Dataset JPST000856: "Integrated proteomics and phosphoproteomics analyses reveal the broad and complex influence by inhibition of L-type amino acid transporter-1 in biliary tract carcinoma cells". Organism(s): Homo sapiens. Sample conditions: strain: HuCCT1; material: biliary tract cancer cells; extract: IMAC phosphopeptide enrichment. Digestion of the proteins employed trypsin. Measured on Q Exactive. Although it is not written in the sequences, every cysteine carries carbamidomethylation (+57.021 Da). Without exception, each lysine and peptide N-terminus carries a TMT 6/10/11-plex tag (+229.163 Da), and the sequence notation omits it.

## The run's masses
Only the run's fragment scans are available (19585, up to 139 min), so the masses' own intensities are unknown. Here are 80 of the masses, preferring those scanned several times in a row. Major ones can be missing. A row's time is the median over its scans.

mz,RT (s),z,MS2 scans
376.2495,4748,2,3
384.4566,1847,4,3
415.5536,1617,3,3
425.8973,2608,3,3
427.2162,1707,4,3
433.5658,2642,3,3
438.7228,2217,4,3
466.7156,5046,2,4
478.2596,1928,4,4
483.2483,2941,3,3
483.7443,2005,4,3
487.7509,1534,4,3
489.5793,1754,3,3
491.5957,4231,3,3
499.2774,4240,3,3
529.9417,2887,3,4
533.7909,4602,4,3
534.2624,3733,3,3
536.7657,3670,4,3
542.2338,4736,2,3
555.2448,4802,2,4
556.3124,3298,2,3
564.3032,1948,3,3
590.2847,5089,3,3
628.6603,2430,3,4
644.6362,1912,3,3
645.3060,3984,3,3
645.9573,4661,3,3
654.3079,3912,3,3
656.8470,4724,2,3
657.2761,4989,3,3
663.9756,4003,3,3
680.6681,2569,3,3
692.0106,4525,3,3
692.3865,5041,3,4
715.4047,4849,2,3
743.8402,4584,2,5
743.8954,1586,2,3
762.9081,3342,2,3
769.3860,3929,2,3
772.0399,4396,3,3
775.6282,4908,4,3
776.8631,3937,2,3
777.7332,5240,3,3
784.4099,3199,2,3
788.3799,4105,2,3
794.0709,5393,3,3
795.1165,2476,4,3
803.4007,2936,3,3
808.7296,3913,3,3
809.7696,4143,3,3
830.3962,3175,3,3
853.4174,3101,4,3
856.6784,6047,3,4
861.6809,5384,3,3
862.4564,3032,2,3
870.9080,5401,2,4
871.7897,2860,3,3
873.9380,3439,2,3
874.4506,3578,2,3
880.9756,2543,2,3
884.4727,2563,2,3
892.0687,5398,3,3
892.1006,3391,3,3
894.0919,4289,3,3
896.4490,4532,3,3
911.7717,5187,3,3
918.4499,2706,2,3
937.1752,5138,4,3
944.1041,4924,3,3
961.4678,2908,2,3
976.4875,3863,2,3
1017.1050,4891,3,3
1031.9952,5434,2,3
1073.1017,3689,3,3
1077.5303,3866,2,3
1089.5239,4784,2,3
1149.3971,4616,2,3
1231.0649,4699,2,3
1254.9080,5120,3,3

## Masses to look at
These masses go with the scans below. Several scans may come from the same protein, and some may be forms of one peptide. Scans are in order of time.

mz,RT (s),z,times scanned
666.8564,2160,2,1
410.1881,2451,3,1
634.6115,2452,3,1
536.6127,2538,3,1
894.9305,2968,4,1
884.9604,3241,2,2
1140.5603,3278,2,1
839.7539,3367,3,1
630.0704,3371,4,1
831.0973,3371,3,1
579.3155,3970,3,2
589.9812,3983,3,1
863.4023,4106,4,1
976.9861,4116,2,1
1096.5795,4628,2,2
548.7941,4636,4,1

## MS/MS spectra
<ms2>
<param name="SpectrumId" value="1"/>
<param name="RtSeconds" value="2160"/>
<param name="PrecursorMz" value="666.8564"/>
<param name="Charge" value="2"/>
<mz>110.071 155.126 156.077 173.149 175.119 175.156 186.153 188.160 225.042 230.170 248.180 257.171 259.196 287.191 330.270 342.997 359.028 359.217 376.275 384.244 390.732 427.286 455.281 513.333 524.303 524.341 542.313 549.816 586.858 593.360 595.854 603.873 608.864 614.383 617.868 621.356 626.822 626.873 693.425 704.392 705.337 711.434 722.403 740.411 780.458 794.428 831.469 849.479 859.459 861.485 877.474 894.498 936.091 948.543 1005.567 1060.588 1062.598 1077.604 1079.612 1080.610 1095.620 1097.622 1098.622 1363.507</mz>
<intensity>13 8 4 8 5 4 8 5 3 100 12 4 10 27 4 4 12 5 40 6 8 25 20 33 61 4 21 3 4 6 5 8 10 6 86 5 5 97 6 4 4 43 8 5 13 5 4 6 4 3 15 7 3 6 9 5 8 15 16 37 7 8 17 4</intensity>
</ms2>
Identified fragments: y_1 at 376.275 | y_2 at 513.333 | y_3 at 614.383 | y_4 at 711.434 | b_1 at 287.191 | b_2 at 384.244 | b_3 at 455.281 | y_4-H2O at 693.425 | y_5-H3PO4 at 780.458 | y_5-H3PO4^2 at 390.732 | y_7-H3PO4 at 948.543 | b_4-H3PO4 at 524.303 | b_5-H3PO4 at 621.356 | b_6-H3PO4 at 722.403 | b_7-H3PO4 at 859.459 | a_1 at 259.196 | a_3 at 427.286 | precursor-H3PO4^2 at 617.868 | imm. H at 110.071 | cleaved tag at 230.170
Proposed peptide: GPAS[Phospho]PTHK (99%)

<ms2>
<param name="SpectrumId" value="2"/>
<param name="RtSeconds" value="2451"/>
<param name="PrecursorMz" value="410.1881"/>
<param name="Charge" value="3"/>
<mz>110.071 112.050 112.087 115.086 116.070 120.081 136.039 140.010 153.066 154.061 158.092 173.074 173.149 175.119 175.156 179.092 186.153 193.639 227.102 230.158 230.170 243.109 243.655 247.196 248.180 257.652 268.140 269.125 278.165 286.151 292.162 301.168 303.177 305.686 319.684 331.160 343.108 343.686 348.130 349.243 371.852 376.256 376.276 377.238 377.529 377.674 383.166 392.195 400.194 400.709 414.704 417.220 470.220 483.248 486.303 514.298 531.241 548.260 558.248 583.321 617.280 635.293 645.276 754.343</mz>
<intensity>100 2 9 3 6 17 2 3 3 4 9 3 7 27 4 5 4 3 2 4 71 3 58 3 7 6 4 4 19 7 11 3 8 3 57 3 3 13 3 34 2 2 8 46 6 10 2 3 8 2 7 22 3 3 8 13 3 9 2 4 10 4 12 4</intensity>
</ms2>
Identified fragments: y_1 at 175.119 | y_2 at 303.177 | y_3 at 417.220 | y_4 at 548.260 | b_1 at 377.238 | b_2 at 514.298 | b_2^2 at 257.652 | y_1-NH3 at 158.092 | y_2-NH3 at 286.151 | y_3-NH3 at 400.194 | y_5-H3PO4 at 617.280 | y_6-H3PO4 at 754.343 | y_6-H3PO4^2 at 377.674 | b_3-H3PO4 at 583.321 | b_3-H3PO4^2 at 292.162 | b_5-H3PO4^2 at 414.704 | a_1 at 349.243 | a_2 at 486.303 | precursor-H3PO4^3 at 377.529 | int. NQ at 243.109 | imm. H at 110.071 | imm. R-NH3 at 112.087 | imm. F at 120.081 | cleaved tag at 230.170
Proposed peptide: FHS[Phospho]MNQR (99%)

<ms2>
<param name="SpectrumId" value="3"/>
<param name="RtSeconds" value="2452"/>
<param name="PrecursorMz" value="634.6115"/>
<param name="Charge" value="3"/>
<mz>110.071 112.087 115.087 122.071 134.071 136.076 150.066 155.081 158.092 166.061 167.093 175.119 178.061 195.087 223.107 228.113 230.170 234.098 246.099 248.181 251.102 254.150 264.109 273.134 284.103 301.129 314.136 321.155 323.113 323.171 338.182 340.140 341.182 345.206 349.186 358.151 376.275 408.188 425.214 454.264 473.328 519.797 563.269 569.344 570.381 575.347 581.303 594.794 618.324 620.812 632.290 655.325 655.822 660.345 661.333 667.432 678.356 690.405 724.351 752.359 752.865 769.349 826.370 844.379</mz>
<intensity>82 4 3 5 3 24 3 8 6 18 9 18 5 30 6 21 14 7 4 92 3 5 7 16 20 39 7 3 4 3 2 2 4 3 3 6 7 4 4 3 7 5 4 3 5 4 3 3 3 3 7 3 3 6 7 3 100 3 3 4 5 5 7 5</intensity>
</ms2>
Identified fragments: y_1 at 175.119 | y_2 at 338.182 | y_3 at 425.214 | y_5 at 581.303 | y_6 at 678.356 | y_1-NH3 at 158.092 | y_2-NH3 at 321.155 | y_3-NH3 at 408.188 | y_6-H2O at 660.345 | y_6-NH3 at 661.333 | int. PGV at 254.150 | int. PGVS at 341.182 | imm. H at 110.071 | imm. R-NH3 at 112.087 | imm. Y at 136.076 | cleaved tag at 230.170
Proposed peptide: YHGHSMS[Phospho]DPGVSYR (40%) / YHGHS[Phospho]MSDPGVSYR (35%) / Y[Phospho]HGHSMSDPGVSYR (15%)

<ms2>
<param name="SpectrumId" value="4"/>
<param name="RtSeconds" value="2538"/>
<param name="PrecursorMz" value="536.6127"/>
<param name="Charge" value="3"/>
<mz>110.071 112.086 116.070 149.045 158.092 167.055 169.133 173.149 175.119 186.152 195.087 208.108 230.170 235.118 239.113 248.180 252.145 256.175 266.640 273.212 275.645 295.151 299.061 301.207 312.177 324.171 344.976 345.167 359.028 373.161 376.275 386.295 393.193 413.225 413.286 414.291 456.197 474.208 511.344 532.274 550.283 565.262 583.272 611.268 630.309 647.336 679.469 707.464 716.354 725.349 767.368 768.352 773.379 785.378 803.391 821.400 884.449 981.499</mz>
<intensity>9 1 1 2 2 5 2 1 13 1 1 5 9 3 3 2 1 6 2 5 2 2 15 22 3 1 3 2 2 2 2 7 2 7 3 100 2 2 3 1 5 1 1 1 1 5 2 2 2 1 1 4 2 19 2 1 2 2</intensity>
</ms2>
Identified fragments: y_1 at 175.119 | y_2 at 312.177 | y_3 at 413.225 | y_4 at 550.283 | y_4^2 at 275.645 | y_5 at 647.336 | y_5^2 at 324.171 | b_1 at 301.207 | b_2 at 414.291 | b_3 at 511.344 | b_5 at 707.464 | y_1-NH3 at 158.092 | y_2-NH3 at 295.151 | y_4-H2O at 532.274 | y_4-H2O^2 at 266.640 | y_5-NH3 at 630.309 | y_6-H3PO4 at 716.354 | y_7-H3PO4 at 803.391 | a_1 at 273.212 | a_2 at 386.295 | a_5 at 679.469 | int. PH at 235.118 | int. HT at 239.113 | imm. H at 110.071 | imm. R-NH3 at 112.086 | cleaved tag at 230.170
Proposed peptide: ALPPVSS[Phospho]PHTHR (90%) / ALPPVS[Phospho]SPHTHR (10%)

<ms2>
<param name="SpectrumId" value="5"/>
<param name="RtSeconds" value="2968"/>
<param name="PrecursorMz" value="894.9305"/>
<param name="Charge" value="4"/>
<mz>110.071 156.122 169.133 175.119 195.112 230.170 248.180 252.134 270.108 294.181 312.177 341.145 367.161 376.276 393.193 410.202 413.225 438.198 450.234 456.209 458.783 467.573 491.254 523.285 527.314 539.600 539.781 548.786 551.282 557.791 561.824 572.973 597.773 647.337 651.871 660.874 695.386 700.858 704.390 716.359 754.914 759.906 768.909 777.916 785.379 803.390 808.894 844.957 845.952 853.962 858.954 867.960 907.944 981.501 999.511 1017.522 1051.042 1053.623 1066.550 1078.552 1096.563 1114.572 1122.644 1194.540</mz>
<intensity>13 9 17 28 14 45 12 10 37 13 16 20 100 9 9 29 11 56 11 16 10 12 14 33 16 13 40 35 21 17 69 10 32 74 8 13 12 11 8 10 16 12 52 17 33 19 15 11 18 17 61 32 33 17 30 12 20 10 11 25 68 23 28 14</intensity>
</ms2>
Compared with scan 4, the neutral mass is about 1968.88 Da heavier. Recurring here: scan 4's y_1, y_2, y_3 and y_5.
Identified fragments: y_1 at 175.119 | y_2 at 312.177 | y_3 at 413.225 | y_5 at 647.337 | y_10 at 1194.540 | y_10^2 at 597.773 | b_4^2 at 458.783 | b_5 at 1053.623 | b_5^2 at 527.314 | y_6-H3PO4 at 716.359 | y_7-H3PO4 at 803.390 | y_9-H3PO4 at 999.511 | y_10-H3PO4 at 1096.563 | y_10-H3PO4^2 at 548.786 | b_6-H3PO4 at 1122.644 | b_6-H3PO4^2 at 561.824 | b_8-H3PO4^2 at 660.874 | b_8-H2O^2 at 700.858 | b_9-H3PO4^2 at 704.390 | b_10-H3PO4^2 at 768.909 | b_10-H2O^2 at 808.894 | b_12-H3PO4^2 at 867.960 | b_12-H2O^2 at 907.944 | b_16-H3PO4^2 at 1051.042 | int. PP at 195.112 | int. PPG at 252.134 | int. PGD at 270.108 | int. PPV at 294.181 | int. PGDA at 341.145 | int. PPGD at 367.161 | int. PPGDA at 438.198 | int. PTPPG at 450.234 | int. PPGDAL at 551.282 | imm. H at 110.071 | cleaved tag at 230.170
Proposed peptide: NSQKHS[Phospho]PTSEPTPPGDALPPVSS[Phospho]PHTHR (95%)

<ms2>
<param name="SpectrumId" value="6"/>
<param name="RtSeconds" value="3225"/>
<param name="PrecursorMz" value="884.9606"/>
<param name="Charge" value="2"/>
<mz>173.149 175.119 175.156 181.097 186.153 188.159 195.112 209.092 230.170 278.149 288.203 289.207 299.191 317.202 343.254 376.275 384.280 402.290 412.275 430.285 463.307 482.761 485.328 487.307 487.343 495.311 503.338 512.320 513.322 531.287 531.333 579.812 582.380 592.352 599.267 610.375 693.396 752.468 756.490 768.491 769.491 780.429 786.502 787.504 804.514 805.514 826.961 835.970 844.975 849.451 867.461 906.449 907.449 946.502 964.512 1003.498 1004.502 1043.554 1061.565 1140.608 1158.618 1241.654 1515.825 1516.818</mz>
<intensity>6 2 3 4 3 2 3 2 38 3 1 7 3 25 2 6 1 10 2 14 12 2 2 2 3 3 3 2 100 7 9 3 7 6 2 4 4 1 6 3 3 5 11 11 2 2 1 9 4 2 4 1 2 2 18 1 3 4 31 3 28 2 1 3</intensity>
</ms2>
Identified fragments: y_1 at 376.275 | y_2 at 463.307 | y_3 at 592.352 | y_4 at 693.396 | y_5 at 780.429 | y_6 at 867.461 | y_7 at 964.512 | y_7^2 at 482.761 | y_8 at 1061.565 | y_8^2 at 531.287 | y_9 at 1158.618 | y_9^2 at 579.812 | b_1 at 317.202 | b_2 at 430.285 | y_6-H2O at 849.451 | y_7-H2O at 946.502 | y_8-H2O at 1043.554 | y_9-H2O at 1140.608 | y_10-H3PO4 at 1241.654 | b_2-H2O at 412.275 | b_3-H3PO4 at 513.322 | b_4-H3PO4 at 610.375 | a_1 at 289.207 | a_2 at 402.290 | precursor-H3PO4^2 at 835.970 | int. PP at 195.112 | int. PPSSTE at 599.267 | cleaved tag at 230.170
Proposed peptide: SLT[Phospho]PPPSSTESK (99%)

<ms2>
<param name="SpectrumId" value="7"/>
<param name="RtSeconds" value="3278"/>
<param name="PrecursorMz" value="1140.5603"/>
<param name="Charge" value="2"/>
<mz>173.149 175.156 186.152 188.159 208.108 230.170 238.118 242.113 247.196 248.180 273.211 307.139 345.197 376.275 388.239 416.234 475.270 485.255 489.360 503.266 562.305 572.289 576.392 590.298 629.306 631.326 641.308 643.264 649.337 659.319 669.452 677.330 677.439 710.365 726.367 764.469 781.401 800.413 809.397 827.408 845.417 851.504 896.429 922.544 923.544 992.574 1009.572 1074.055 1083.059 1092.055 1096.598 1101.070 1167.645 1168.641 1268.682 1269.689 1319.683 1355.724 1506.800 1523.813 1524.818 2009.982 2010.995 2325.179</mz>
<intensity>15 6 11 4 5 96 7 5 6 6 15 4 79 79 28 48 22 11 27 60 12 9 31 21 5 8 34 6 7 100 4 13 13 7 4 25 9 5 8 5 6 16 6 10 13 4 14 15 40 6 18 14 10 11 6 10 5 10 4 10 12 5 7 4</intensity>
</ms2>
Identified fragments: y_1 at 376.275 | y_2 at 489.360 | y_3 at 576.392 | y_4 at 677.439 | y_5 at 764.469 | y_6 at 851.504 | y_7 at 922.544 | y_8 at 1009.572 | y_9 at 1096.598 | y_10 at 1167.645 | y_11 at 1268.682 | y_12 at 1355.724 | y_14 at 1523.813 | b_1 at 345.197 | b_2 at 416.234 | b_3 at 503.266 | b_4 at 590.298 | b_3-H2O at 485.255 | b_4-H2O at 572.289 | b_5-H3PO4 at 659.319 | b_7-H3PO4 at 827.408 | a_2 at 388.239 | a_3 at 475.270 | a_4 at 562.305 | cleaved tag at 230.170 | y_10+i at 1168.641 | y_11+i at 1269.689 | y_14+i at 1524.818
Proposed peptide: DASSS[Phospho]PASTASSASSTSLK (65%) / DASSSPAS[Phospho]TASSASSTSLK (20%)

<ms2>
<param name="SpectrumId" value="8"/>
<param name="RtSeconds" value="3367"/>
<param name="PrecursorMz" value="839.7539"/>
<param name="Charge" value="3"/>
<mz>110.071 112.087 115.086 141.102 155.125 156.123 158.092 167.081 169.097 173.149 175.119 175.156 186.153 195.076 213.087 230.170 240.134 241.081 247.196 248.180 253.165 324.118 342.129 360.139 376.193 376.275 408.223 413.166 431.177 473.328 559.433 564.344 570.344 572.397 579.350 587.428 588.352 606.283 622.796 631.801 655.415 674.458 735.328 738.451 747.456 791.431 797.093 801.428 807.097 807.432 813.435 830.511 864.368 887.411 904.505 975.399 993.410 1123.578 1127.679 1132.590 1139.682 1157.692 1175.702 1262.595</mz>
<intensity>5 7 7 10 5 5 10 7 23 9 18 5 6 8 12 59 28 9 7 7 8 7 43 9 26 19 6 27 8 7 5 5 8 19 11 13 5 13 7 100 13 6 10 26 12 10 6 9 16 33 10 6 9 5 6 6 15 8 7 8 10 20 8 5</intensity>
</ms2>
Identified fragments: y_1 at 175.119 | y_4 at 376.193 | y_6 at 606.283 | y_7 at 735.328 | y_8 at 864.368 | y_9 at 993.410 | y_11 at 1262.595 | y_11^2 at 631.801 | b_1 at 587.428 | b_2 at 674.458 | y_1-NH3 at 158.092 | y_9-H2O at 975.399 | y_11-H2O^2 at 622.796 | b_4-H3PO4 at 830.511 | b_7-H3PO4 at 1157.692 | b_7-H3PO4^2 at 579.350 | a_1 at 559.433 | precursor-H3PO4^3 at 807.097 | int. EET-H2O at 342.129 | int. EET at 360.139 | imm. R-NH3 at 112.087 | cleaved tag at 230.170 | precursor-H3PO4^3+i at 807.432
Proposed peptide: KSS[Phospho]SLVDIREEETEGGSR (45%) / KSSS[Phospho]LVDIREEETEGGSR (35%) / anything else (20%)

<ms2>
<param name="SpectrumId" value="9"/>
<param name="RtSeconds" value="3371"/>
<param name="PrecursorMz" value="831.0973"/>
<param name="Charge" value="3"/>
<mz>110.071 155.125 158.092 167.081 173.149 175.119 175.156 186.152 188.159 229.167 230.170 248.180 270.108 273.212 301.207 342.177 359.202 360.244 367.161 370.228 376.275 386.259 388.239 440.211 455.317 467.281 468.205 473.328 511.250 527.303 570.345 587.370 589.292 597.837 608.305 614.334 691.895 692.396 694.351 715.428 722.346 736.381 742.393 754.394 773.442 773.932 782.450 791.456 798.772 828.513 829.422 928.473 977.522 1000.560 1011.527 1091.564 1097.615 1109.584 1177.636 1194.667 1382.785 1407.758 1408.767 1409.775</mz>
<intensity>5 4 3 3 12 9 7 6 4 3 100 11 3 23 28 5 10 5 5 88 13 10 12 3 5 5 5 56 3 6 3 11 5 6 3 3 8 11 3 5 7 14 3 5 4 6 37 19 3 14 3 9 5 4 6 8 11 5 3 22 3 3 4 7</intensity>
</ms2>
Identified fragments: y_1 at 175.119 | y_3 at 359.202 | y_5 at 589.292 | y_8 at 928.473 | y_10 at 1382.785 | y_10^2 at 691.895 | b_1 at 301.207 | b_3 at 527.303 | b_4 at 614.334 | b_5 at 742.393 | b_6 at 829.422 | y_1-NH3 at 158.092 | y_3-NH3 at 342.177 | b_8-H3PO4 at 1011.527 | a_1 at 273.212 | cleaved tag at 230.170 | y_10^2+i at 692.396
Proposed peptide: APESQSVT[Phospho]PKPLETEPSR (95%)

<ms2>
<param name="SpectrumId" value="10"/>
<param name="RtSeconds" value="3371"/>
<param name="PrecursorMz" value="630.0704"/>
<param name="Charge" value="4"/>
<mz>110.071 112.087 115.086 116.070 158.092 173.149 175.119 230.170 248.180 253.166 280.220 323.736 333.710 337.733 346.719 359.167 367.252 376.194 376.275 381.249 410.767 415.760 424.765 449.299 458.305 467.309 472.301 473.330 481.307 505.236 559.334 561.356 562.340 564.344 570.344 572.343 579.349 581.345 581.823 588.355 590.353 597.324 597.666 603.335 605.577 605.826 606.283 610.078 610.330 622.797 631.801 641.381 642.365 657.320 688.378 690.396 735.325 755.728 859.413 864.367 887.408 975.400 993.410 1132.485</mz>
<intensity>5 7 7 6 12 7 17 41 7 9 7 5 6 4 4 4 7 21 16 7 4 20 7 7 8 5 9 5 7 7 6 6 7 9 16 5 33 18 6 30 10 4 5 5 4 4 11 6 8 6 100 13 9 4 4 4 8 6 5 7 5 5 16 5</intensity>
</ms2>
Identified fragments: y_1 at 175.119 | y_4 at 376.194 | y_5 at 505.236 | y_6 at 606.283 | y_7 at 735.325 | y_8 at 864.367 | y_9 at 993.410 | y_11^2 at 631.801 | b_2^2 at 337.733 | b_3^2 at 381.249 | y_1-NH3 at 158.092 | y_4-NH3 at 359.167 | y_9-H2O at 975.400 | y_10-NH3 at 1132.485 | y_11-H2O^2 at 622.797 | b_4-H3PO4^2 at 415.760 | b_5-H3PO4^2 at 472.301 | b_7-H3PO4^2 at 579.349 | precursor-H3PO4^4 at 605.577 | imm. R-NH3 at 112.087 | cleaved tag at 230.170 | precursor-H3PO4^4+i at 605.826
Proposed peptide: KSSS[Phospho]LVDIREEETEGGSR (85%) / KSS[Phospho]SLVDIREEETEGGSR (10%)

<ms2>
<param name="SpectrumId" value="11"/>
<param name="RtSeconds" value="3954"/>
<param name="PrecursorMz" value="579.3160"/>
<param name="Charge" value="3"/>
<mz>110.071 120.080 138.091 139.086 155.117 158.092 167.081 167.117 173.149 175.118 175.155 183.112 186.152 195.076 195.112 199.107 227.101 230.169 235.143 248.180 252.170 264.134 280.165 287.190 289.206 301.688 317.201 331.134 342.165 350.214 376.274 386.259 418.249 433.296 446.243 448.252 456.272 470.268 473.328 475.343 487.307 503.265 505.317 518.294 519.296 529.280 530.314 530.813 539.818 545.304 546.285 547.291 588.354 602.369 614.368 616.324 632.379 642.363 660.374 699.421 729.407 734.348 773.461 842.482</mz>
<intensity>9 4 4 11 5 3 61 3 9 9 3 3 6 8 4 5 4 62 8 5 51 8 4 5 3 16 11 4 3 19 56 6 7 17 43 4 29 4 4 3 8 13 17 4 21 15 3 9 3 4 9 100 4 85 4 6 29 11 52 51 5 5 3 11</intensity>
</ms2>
Identified fragments: y_1 at 376.274 | y_2 at 505.317 | y_3 at 602.369 | y_3^2 at 301.688 | y_4 at 699.421 | y_4^2 at 350.214 | b_1 at 317.201 | b_2 at 446.243 | b_3 at 547.291 | b_4 at 660.374 | b_5 at 773.461 | y_2-H2O at 487.307 | b_3-H2O at 529.280 | b_4-H2O at 642.363 | b_6-H3PO4 at 842.482 | a_1 at 289.206 | a_2 at 418.249 | a_3 at 519.296 | a_4 at 632.379 | int. PP-CO at 167.117 | int. PP at 195.112 | int. PE-CO at 199.107 | int. PE at 227.101 | cleaved tag at 230.169
Proposed peptide: SETILS[Phospho]PPPEK (99%)

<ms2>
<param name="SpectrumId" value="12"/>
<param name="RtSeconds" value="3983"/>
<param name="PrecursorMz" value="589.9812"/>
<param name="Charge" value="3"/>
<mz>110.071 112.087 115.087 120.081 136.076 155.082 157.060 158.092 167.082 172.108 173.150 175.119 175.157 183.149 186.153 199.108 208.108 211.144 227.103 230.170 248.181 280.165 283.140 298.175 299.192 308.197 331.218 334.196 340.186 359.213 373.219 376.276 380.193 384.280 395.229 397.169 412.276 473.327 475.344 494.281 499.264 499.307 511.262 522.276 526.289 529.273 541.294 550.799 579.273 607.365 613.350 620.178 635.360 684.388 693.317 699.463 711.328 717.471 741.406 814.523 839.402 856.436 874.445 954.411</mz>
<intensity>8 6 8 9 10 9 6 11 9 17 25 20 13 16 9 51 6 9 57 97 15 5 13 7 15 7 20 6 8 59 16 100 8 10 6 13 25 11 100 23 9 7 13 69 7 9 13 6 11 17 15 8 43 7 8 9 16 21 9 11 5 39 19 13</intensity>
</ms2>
Identified fragments: y_1 at 376.276 | y_2 at 475.344 | y_4 at 717.471 | y_5 at 814.523 | b_1 at 397.169 | b_4 at 711.328 | b_7 at 954.411 | y_4-H2O at 699.463 | b_2-H3PO4 at 412.276 | b_3-H3PO4 at 499.307 | b_3-H2O at 579.273 | b_4-H3PO4 at 613.350 | b_4-H2O at 693.317 | b_5-H3PO4 at 684.388 | b_6-H3PO4 at 741.406 | b_7-H3PO4 at 856.436 | int. PEI at 340.186 | cleaved tag at 230.170
Proposed peptide: S[Phospho]LSNAGDPEIVK (99%)

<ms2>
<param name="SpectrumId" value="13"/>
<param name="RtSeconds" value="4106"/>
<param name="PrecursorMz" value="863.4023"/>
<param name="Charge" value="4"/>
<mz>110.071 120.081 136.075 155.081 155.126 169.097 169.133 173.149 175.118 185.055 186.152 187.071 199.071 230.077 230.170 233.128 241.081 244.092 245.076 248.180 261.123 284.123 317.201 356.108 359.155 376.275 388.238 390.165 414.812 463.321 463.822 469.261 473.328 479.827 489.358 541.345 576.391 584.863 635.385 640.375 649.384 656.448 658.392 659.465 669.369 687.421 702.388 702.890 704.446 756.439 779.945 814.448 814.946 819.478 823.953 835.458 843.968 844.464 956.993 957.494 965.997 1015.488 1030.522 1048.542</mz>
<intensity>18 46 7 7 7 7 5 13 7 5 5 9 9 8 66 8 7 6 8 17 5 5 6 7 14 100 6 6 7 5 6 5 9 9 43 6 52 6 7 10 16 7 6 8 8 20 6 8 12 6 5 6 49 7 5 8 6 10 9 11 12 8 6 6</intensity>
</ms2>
Identified fragments: y_1 at 376.275 | y_2 at 489.358 | y_3 at 576.391 | y_4 at 704.446 | y_5 at 819.478 | y_7 at 1048.542 | y_4-NH3 at 687.421 | b_4-H3PO4^2 at 463.321 | b_8-H3PO4^2 at 658.392 | imm. F at 120.081 | imm. Y at 136.075 | cleaved tag at 230.170 | b_4-H3PO4^2+i at 463.822
Proposed peptide: RKLS[Phospho]SSSEPY[Phospho]EEDEFNDDQSIK (40%) / RKLSSSS[Phospho]EPY[Phospho]EEDEFNDDQSIK (10%) / RKLS[Phospho]SSS[Phospho]EPYEEDEFNDDQSIK (10%) / RKLS[Phospho]SS[Phospho]SEPYEEDEFNDDQSIK (5%) / anything else (35%)

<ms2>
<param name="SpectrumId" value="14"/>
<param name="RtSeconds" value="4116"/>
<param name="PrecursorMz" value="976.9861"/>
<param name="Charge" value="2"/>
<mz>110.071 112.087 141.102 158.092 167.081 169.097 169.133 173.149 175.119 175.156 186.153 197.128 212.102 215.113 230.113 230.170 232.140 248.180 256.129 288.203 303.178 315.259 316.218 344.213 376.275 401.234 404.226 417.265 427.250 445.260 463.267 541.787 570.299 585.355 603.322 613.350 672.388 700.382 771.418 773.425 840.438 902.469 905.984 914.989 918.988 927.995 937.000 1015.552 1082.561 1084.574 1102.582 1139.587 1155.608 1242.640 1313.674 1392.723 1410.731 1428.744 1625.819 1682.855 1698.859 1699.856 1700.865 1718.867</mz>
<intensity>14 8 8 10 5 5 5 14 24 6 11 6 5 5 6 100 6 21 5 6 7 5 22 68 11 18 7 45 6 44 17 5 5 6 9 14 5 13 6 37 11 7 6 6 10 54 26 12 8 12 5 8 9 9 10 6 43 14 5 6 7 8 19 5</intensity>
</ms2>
Identified fragments: y_1 at 175.119 | y_2 at 232.140 | y_3 at 303.178 | y_4 at 404.226 | y_6 at 603.322 | y_8 at 773.425 | y_9 at 902.469 | y_10 at 1015.552 | b_1 at 344.213 | b_2 at 445.260 | b_4 at 613.350 | b_5 at 700.382 | b_6 at 771.418 | y_1-NH3 at 158.092 | y_2-NH3 at 215.113 | y_11-H3PO4 at 1084.574 | y_12-H3PO4 at 1155.608 | y_13-H3PO4 at 1242.640 | y_14-H3PO4 at 1313.674 | y_15-H3PO4 at 1410.731 | b_2-H2O at 427.250 | b_7-H3PO4 at 840.438 | b_9-H3PO4 at 1082.561 | b_10-H3PO4 at 1139.587 | a_1 at 316.218 | a_2 at 417.265 | a_4 at 585.355 | a_5 at 672.388 | precursor-H3PO4^2 at 927.995 | int. PA-CO at 141.102 | int. PA at 169.097 | int. QT-H2O at 212.102 | int. QT at 230.113 | int. PAS at 256.129 | imm. R-NH3 at 112.087 | cleaved tag at 230.170
Proposed peptide: NTPASAS[Phospho]LEGLAQTAGR (99%)

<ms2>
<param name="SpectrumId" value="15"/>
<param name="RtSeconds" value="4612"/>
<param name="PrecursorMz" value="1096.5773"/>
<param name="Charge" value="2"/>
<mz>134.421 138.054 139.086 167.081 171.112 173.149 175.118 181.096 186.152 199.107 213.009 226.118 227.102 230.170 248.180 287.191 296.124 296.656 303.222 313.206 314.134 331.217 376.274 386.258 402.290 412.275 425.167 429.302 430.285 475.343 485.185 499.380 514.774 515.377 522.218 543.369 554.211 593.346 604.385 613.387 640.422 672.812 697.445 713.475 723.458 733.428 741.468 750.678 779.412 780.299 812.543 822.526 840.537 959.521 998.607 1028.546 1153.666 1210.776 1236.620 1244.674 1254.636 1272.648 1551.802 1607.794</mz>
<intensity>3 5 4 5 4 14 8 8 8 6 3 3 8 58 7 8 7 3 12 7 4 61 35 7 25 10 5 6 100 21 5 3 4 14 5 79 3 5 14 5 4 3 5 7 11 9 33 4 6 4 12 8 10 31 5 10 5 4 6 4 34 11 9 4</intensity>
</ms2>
Identified fragments: y_1 at 376.274 | y_2 at 475.343 | y_3 at 604.385 | y_4 at 733.428 | y_6 at 959.521 | b_1 at 331.217 | b_2 at 430.285 | b_3 at 543.369 | b_4 at 640.422 | b_5 at 741.468 | b_6 at 840.537 | y_7-H3PO4 at 1028.546 | y_7-H3PO4^2 at 514.774 | y_9-H3PO4 at 1254.636 | y_12-H3PO4 at 1551.802 | b_2-H2O at 412.275 | b_5-H2O at 723.458 | b_6-H2O at 822.526 | a_1 at 303.222 | a_2 at 402.290 | a_3 at 515.377 | a_5 at 713.475 | a_6 at 812.543 | int. PT-CO at 171.112 | int. PT-H2O at 181.096 | int. PT at 199.107 | int. PE at 227.102 | int. PEEE at 485.185 | cleaved tag at 230.170
Proposed peptide: TVLPTVPES[Phospho]PEEEVK (99%)

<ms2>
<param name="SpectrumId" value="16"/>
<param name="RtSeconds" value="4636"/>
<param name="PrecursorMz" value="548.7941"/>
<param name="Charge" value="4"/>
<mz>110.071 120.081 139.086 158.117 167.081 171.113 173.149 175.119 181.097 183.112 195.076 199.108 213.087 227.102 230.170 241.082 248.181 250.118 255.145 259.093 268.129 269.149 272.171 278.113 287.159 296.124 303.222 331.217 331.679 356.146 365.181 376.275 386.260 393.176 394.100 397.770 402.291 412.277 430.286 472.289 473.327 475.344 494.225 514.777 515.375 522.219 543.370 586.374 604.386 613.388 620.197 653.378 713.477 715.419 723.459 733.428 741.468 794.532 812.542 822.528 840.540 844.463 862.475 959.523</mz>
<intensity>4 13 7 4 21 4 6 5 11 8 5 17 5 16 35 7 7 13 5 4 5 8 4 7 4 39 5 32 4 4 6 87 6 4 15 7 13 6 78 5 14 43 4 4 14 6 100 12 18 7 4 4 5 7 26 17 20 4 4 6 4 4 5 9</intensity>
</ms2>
The same neutral mass as scan 15, at another charge and at about the same time. Shared peaks include that scan's b_3, b_5, b_6, y_1, y_2, y_3, y_4 and y_6.
Identified fragments: y_1 at 376.275 | y_2 at 475.344 | y_3 at 604.386 | y_4 at 733.428 | y_5 at 862.475 | y_6 at 959.523 | b_1 at 331.217 | b_2 at 430.286 | b_3 at 543.370 | b_5 at 741.468 | b_6 at 840.540 | y_3-H2O at 586.374 | y_4-H2O at 715.419 | y_5-H2O at 844.463 | y_7-H3PO4^2 at 514.777 | b_2-H2O at 412.277 | b_5-H2O at 723.459 | b_6-H2O at 822.528 | a_1 at 303.222 | a_2 at 402.291 | a_3 at 515.375 | a_5 at 713.477 | a_6 at 812.542 | int. PT-CO at 171.113 | int. PT-H2O at 181.097 | int. PT at 199.108 | int. PE at 227.102 | int. EE-H2O at 241.082 | int. EE at 259.093 | int. PEE at 356.146 | int. PES[Phospho] at 394.100 | int. PES[Phospho]PE at 620.197 | cleaved tag at 230.170
Proposed peptide: TVLPTVPES[Phospho]PEEEVK (99%)

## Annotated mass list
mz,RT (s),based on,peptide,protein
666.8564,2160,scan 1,GPAS[Phospho]PTHK,EPS8L2
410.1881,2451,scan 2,FHS[Phospho]MNQR,EPS8L2
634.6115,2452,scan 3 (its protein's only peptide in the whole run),YHGHSMS[Phospho]DPGVSYR (site uncertain),PDHA1 (or a close relative) (rests on one peptide)
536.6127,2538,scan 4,ALPPVSS[Phospho]PHTHR (site uncertain),EPS8L2
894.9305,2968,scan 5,NSQKHS[Phospho]PTSEPTPPGDALPPVSS[Phospho]PHTHR,EPS8L2
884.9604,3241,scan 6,SLT[Phospho]PPPSSTESK,TCF20
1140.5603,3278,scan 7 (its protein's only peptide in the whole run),DASSS[Phospho]PASTASSASSTSLK (site uncertain),TLE1 (rests on one peptide)
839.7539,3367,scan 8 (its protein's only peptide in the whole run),KSS[Phospho]SLVDIREEETEGGSR (site uncertain),ALS2 (rests on one peptide)
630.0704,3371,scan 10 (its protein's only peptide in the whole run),KSSS[Phospho]LVDIREEETEGGSR (site uncertain),ALS2 (rests on one peptide)
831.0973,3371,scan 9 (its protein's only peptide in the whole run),APESQSVT[Phospho]PKPLETEPSR,SLC41A3 (rests on one peptide)
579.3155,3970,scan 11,SETILS[Phospho]PPPEK,MACROH2A2
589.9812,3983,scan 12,S[Phospho]LSNAGDPEIVK,NRDC
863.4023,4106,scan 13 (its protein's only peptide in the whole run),RKLS[Phospho]SSSEPY[Phospho]EEDEFNDDQSIK (only a guess),"SMARCAD1, if the peptide is right (rests on one peptide)"
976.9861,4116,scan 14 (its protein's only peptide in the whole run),NTPASAS[Phospho]LEGLAQTAGR,TMEM237 (rests on one peptide)
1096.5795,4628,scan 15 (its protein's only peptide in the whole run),TVLPTVPES[Phospho]PEEEVK,ZC3H11A (rests on one peptide)
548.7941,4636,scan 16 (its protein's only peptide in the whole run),TVLPTVPES[Phospho]PEEEVK,ZC3H11A (rests on one peptide)

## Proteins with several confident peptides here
- Scans 1, 2, 4 and 5: 4 peptides of Epidermal growth factor receptor kinase substrate 8-like protein 2 (EPS8L2, Q9H6S3). These scans cover residues 458-485, 567-574 and 704-710 of its 715 residues.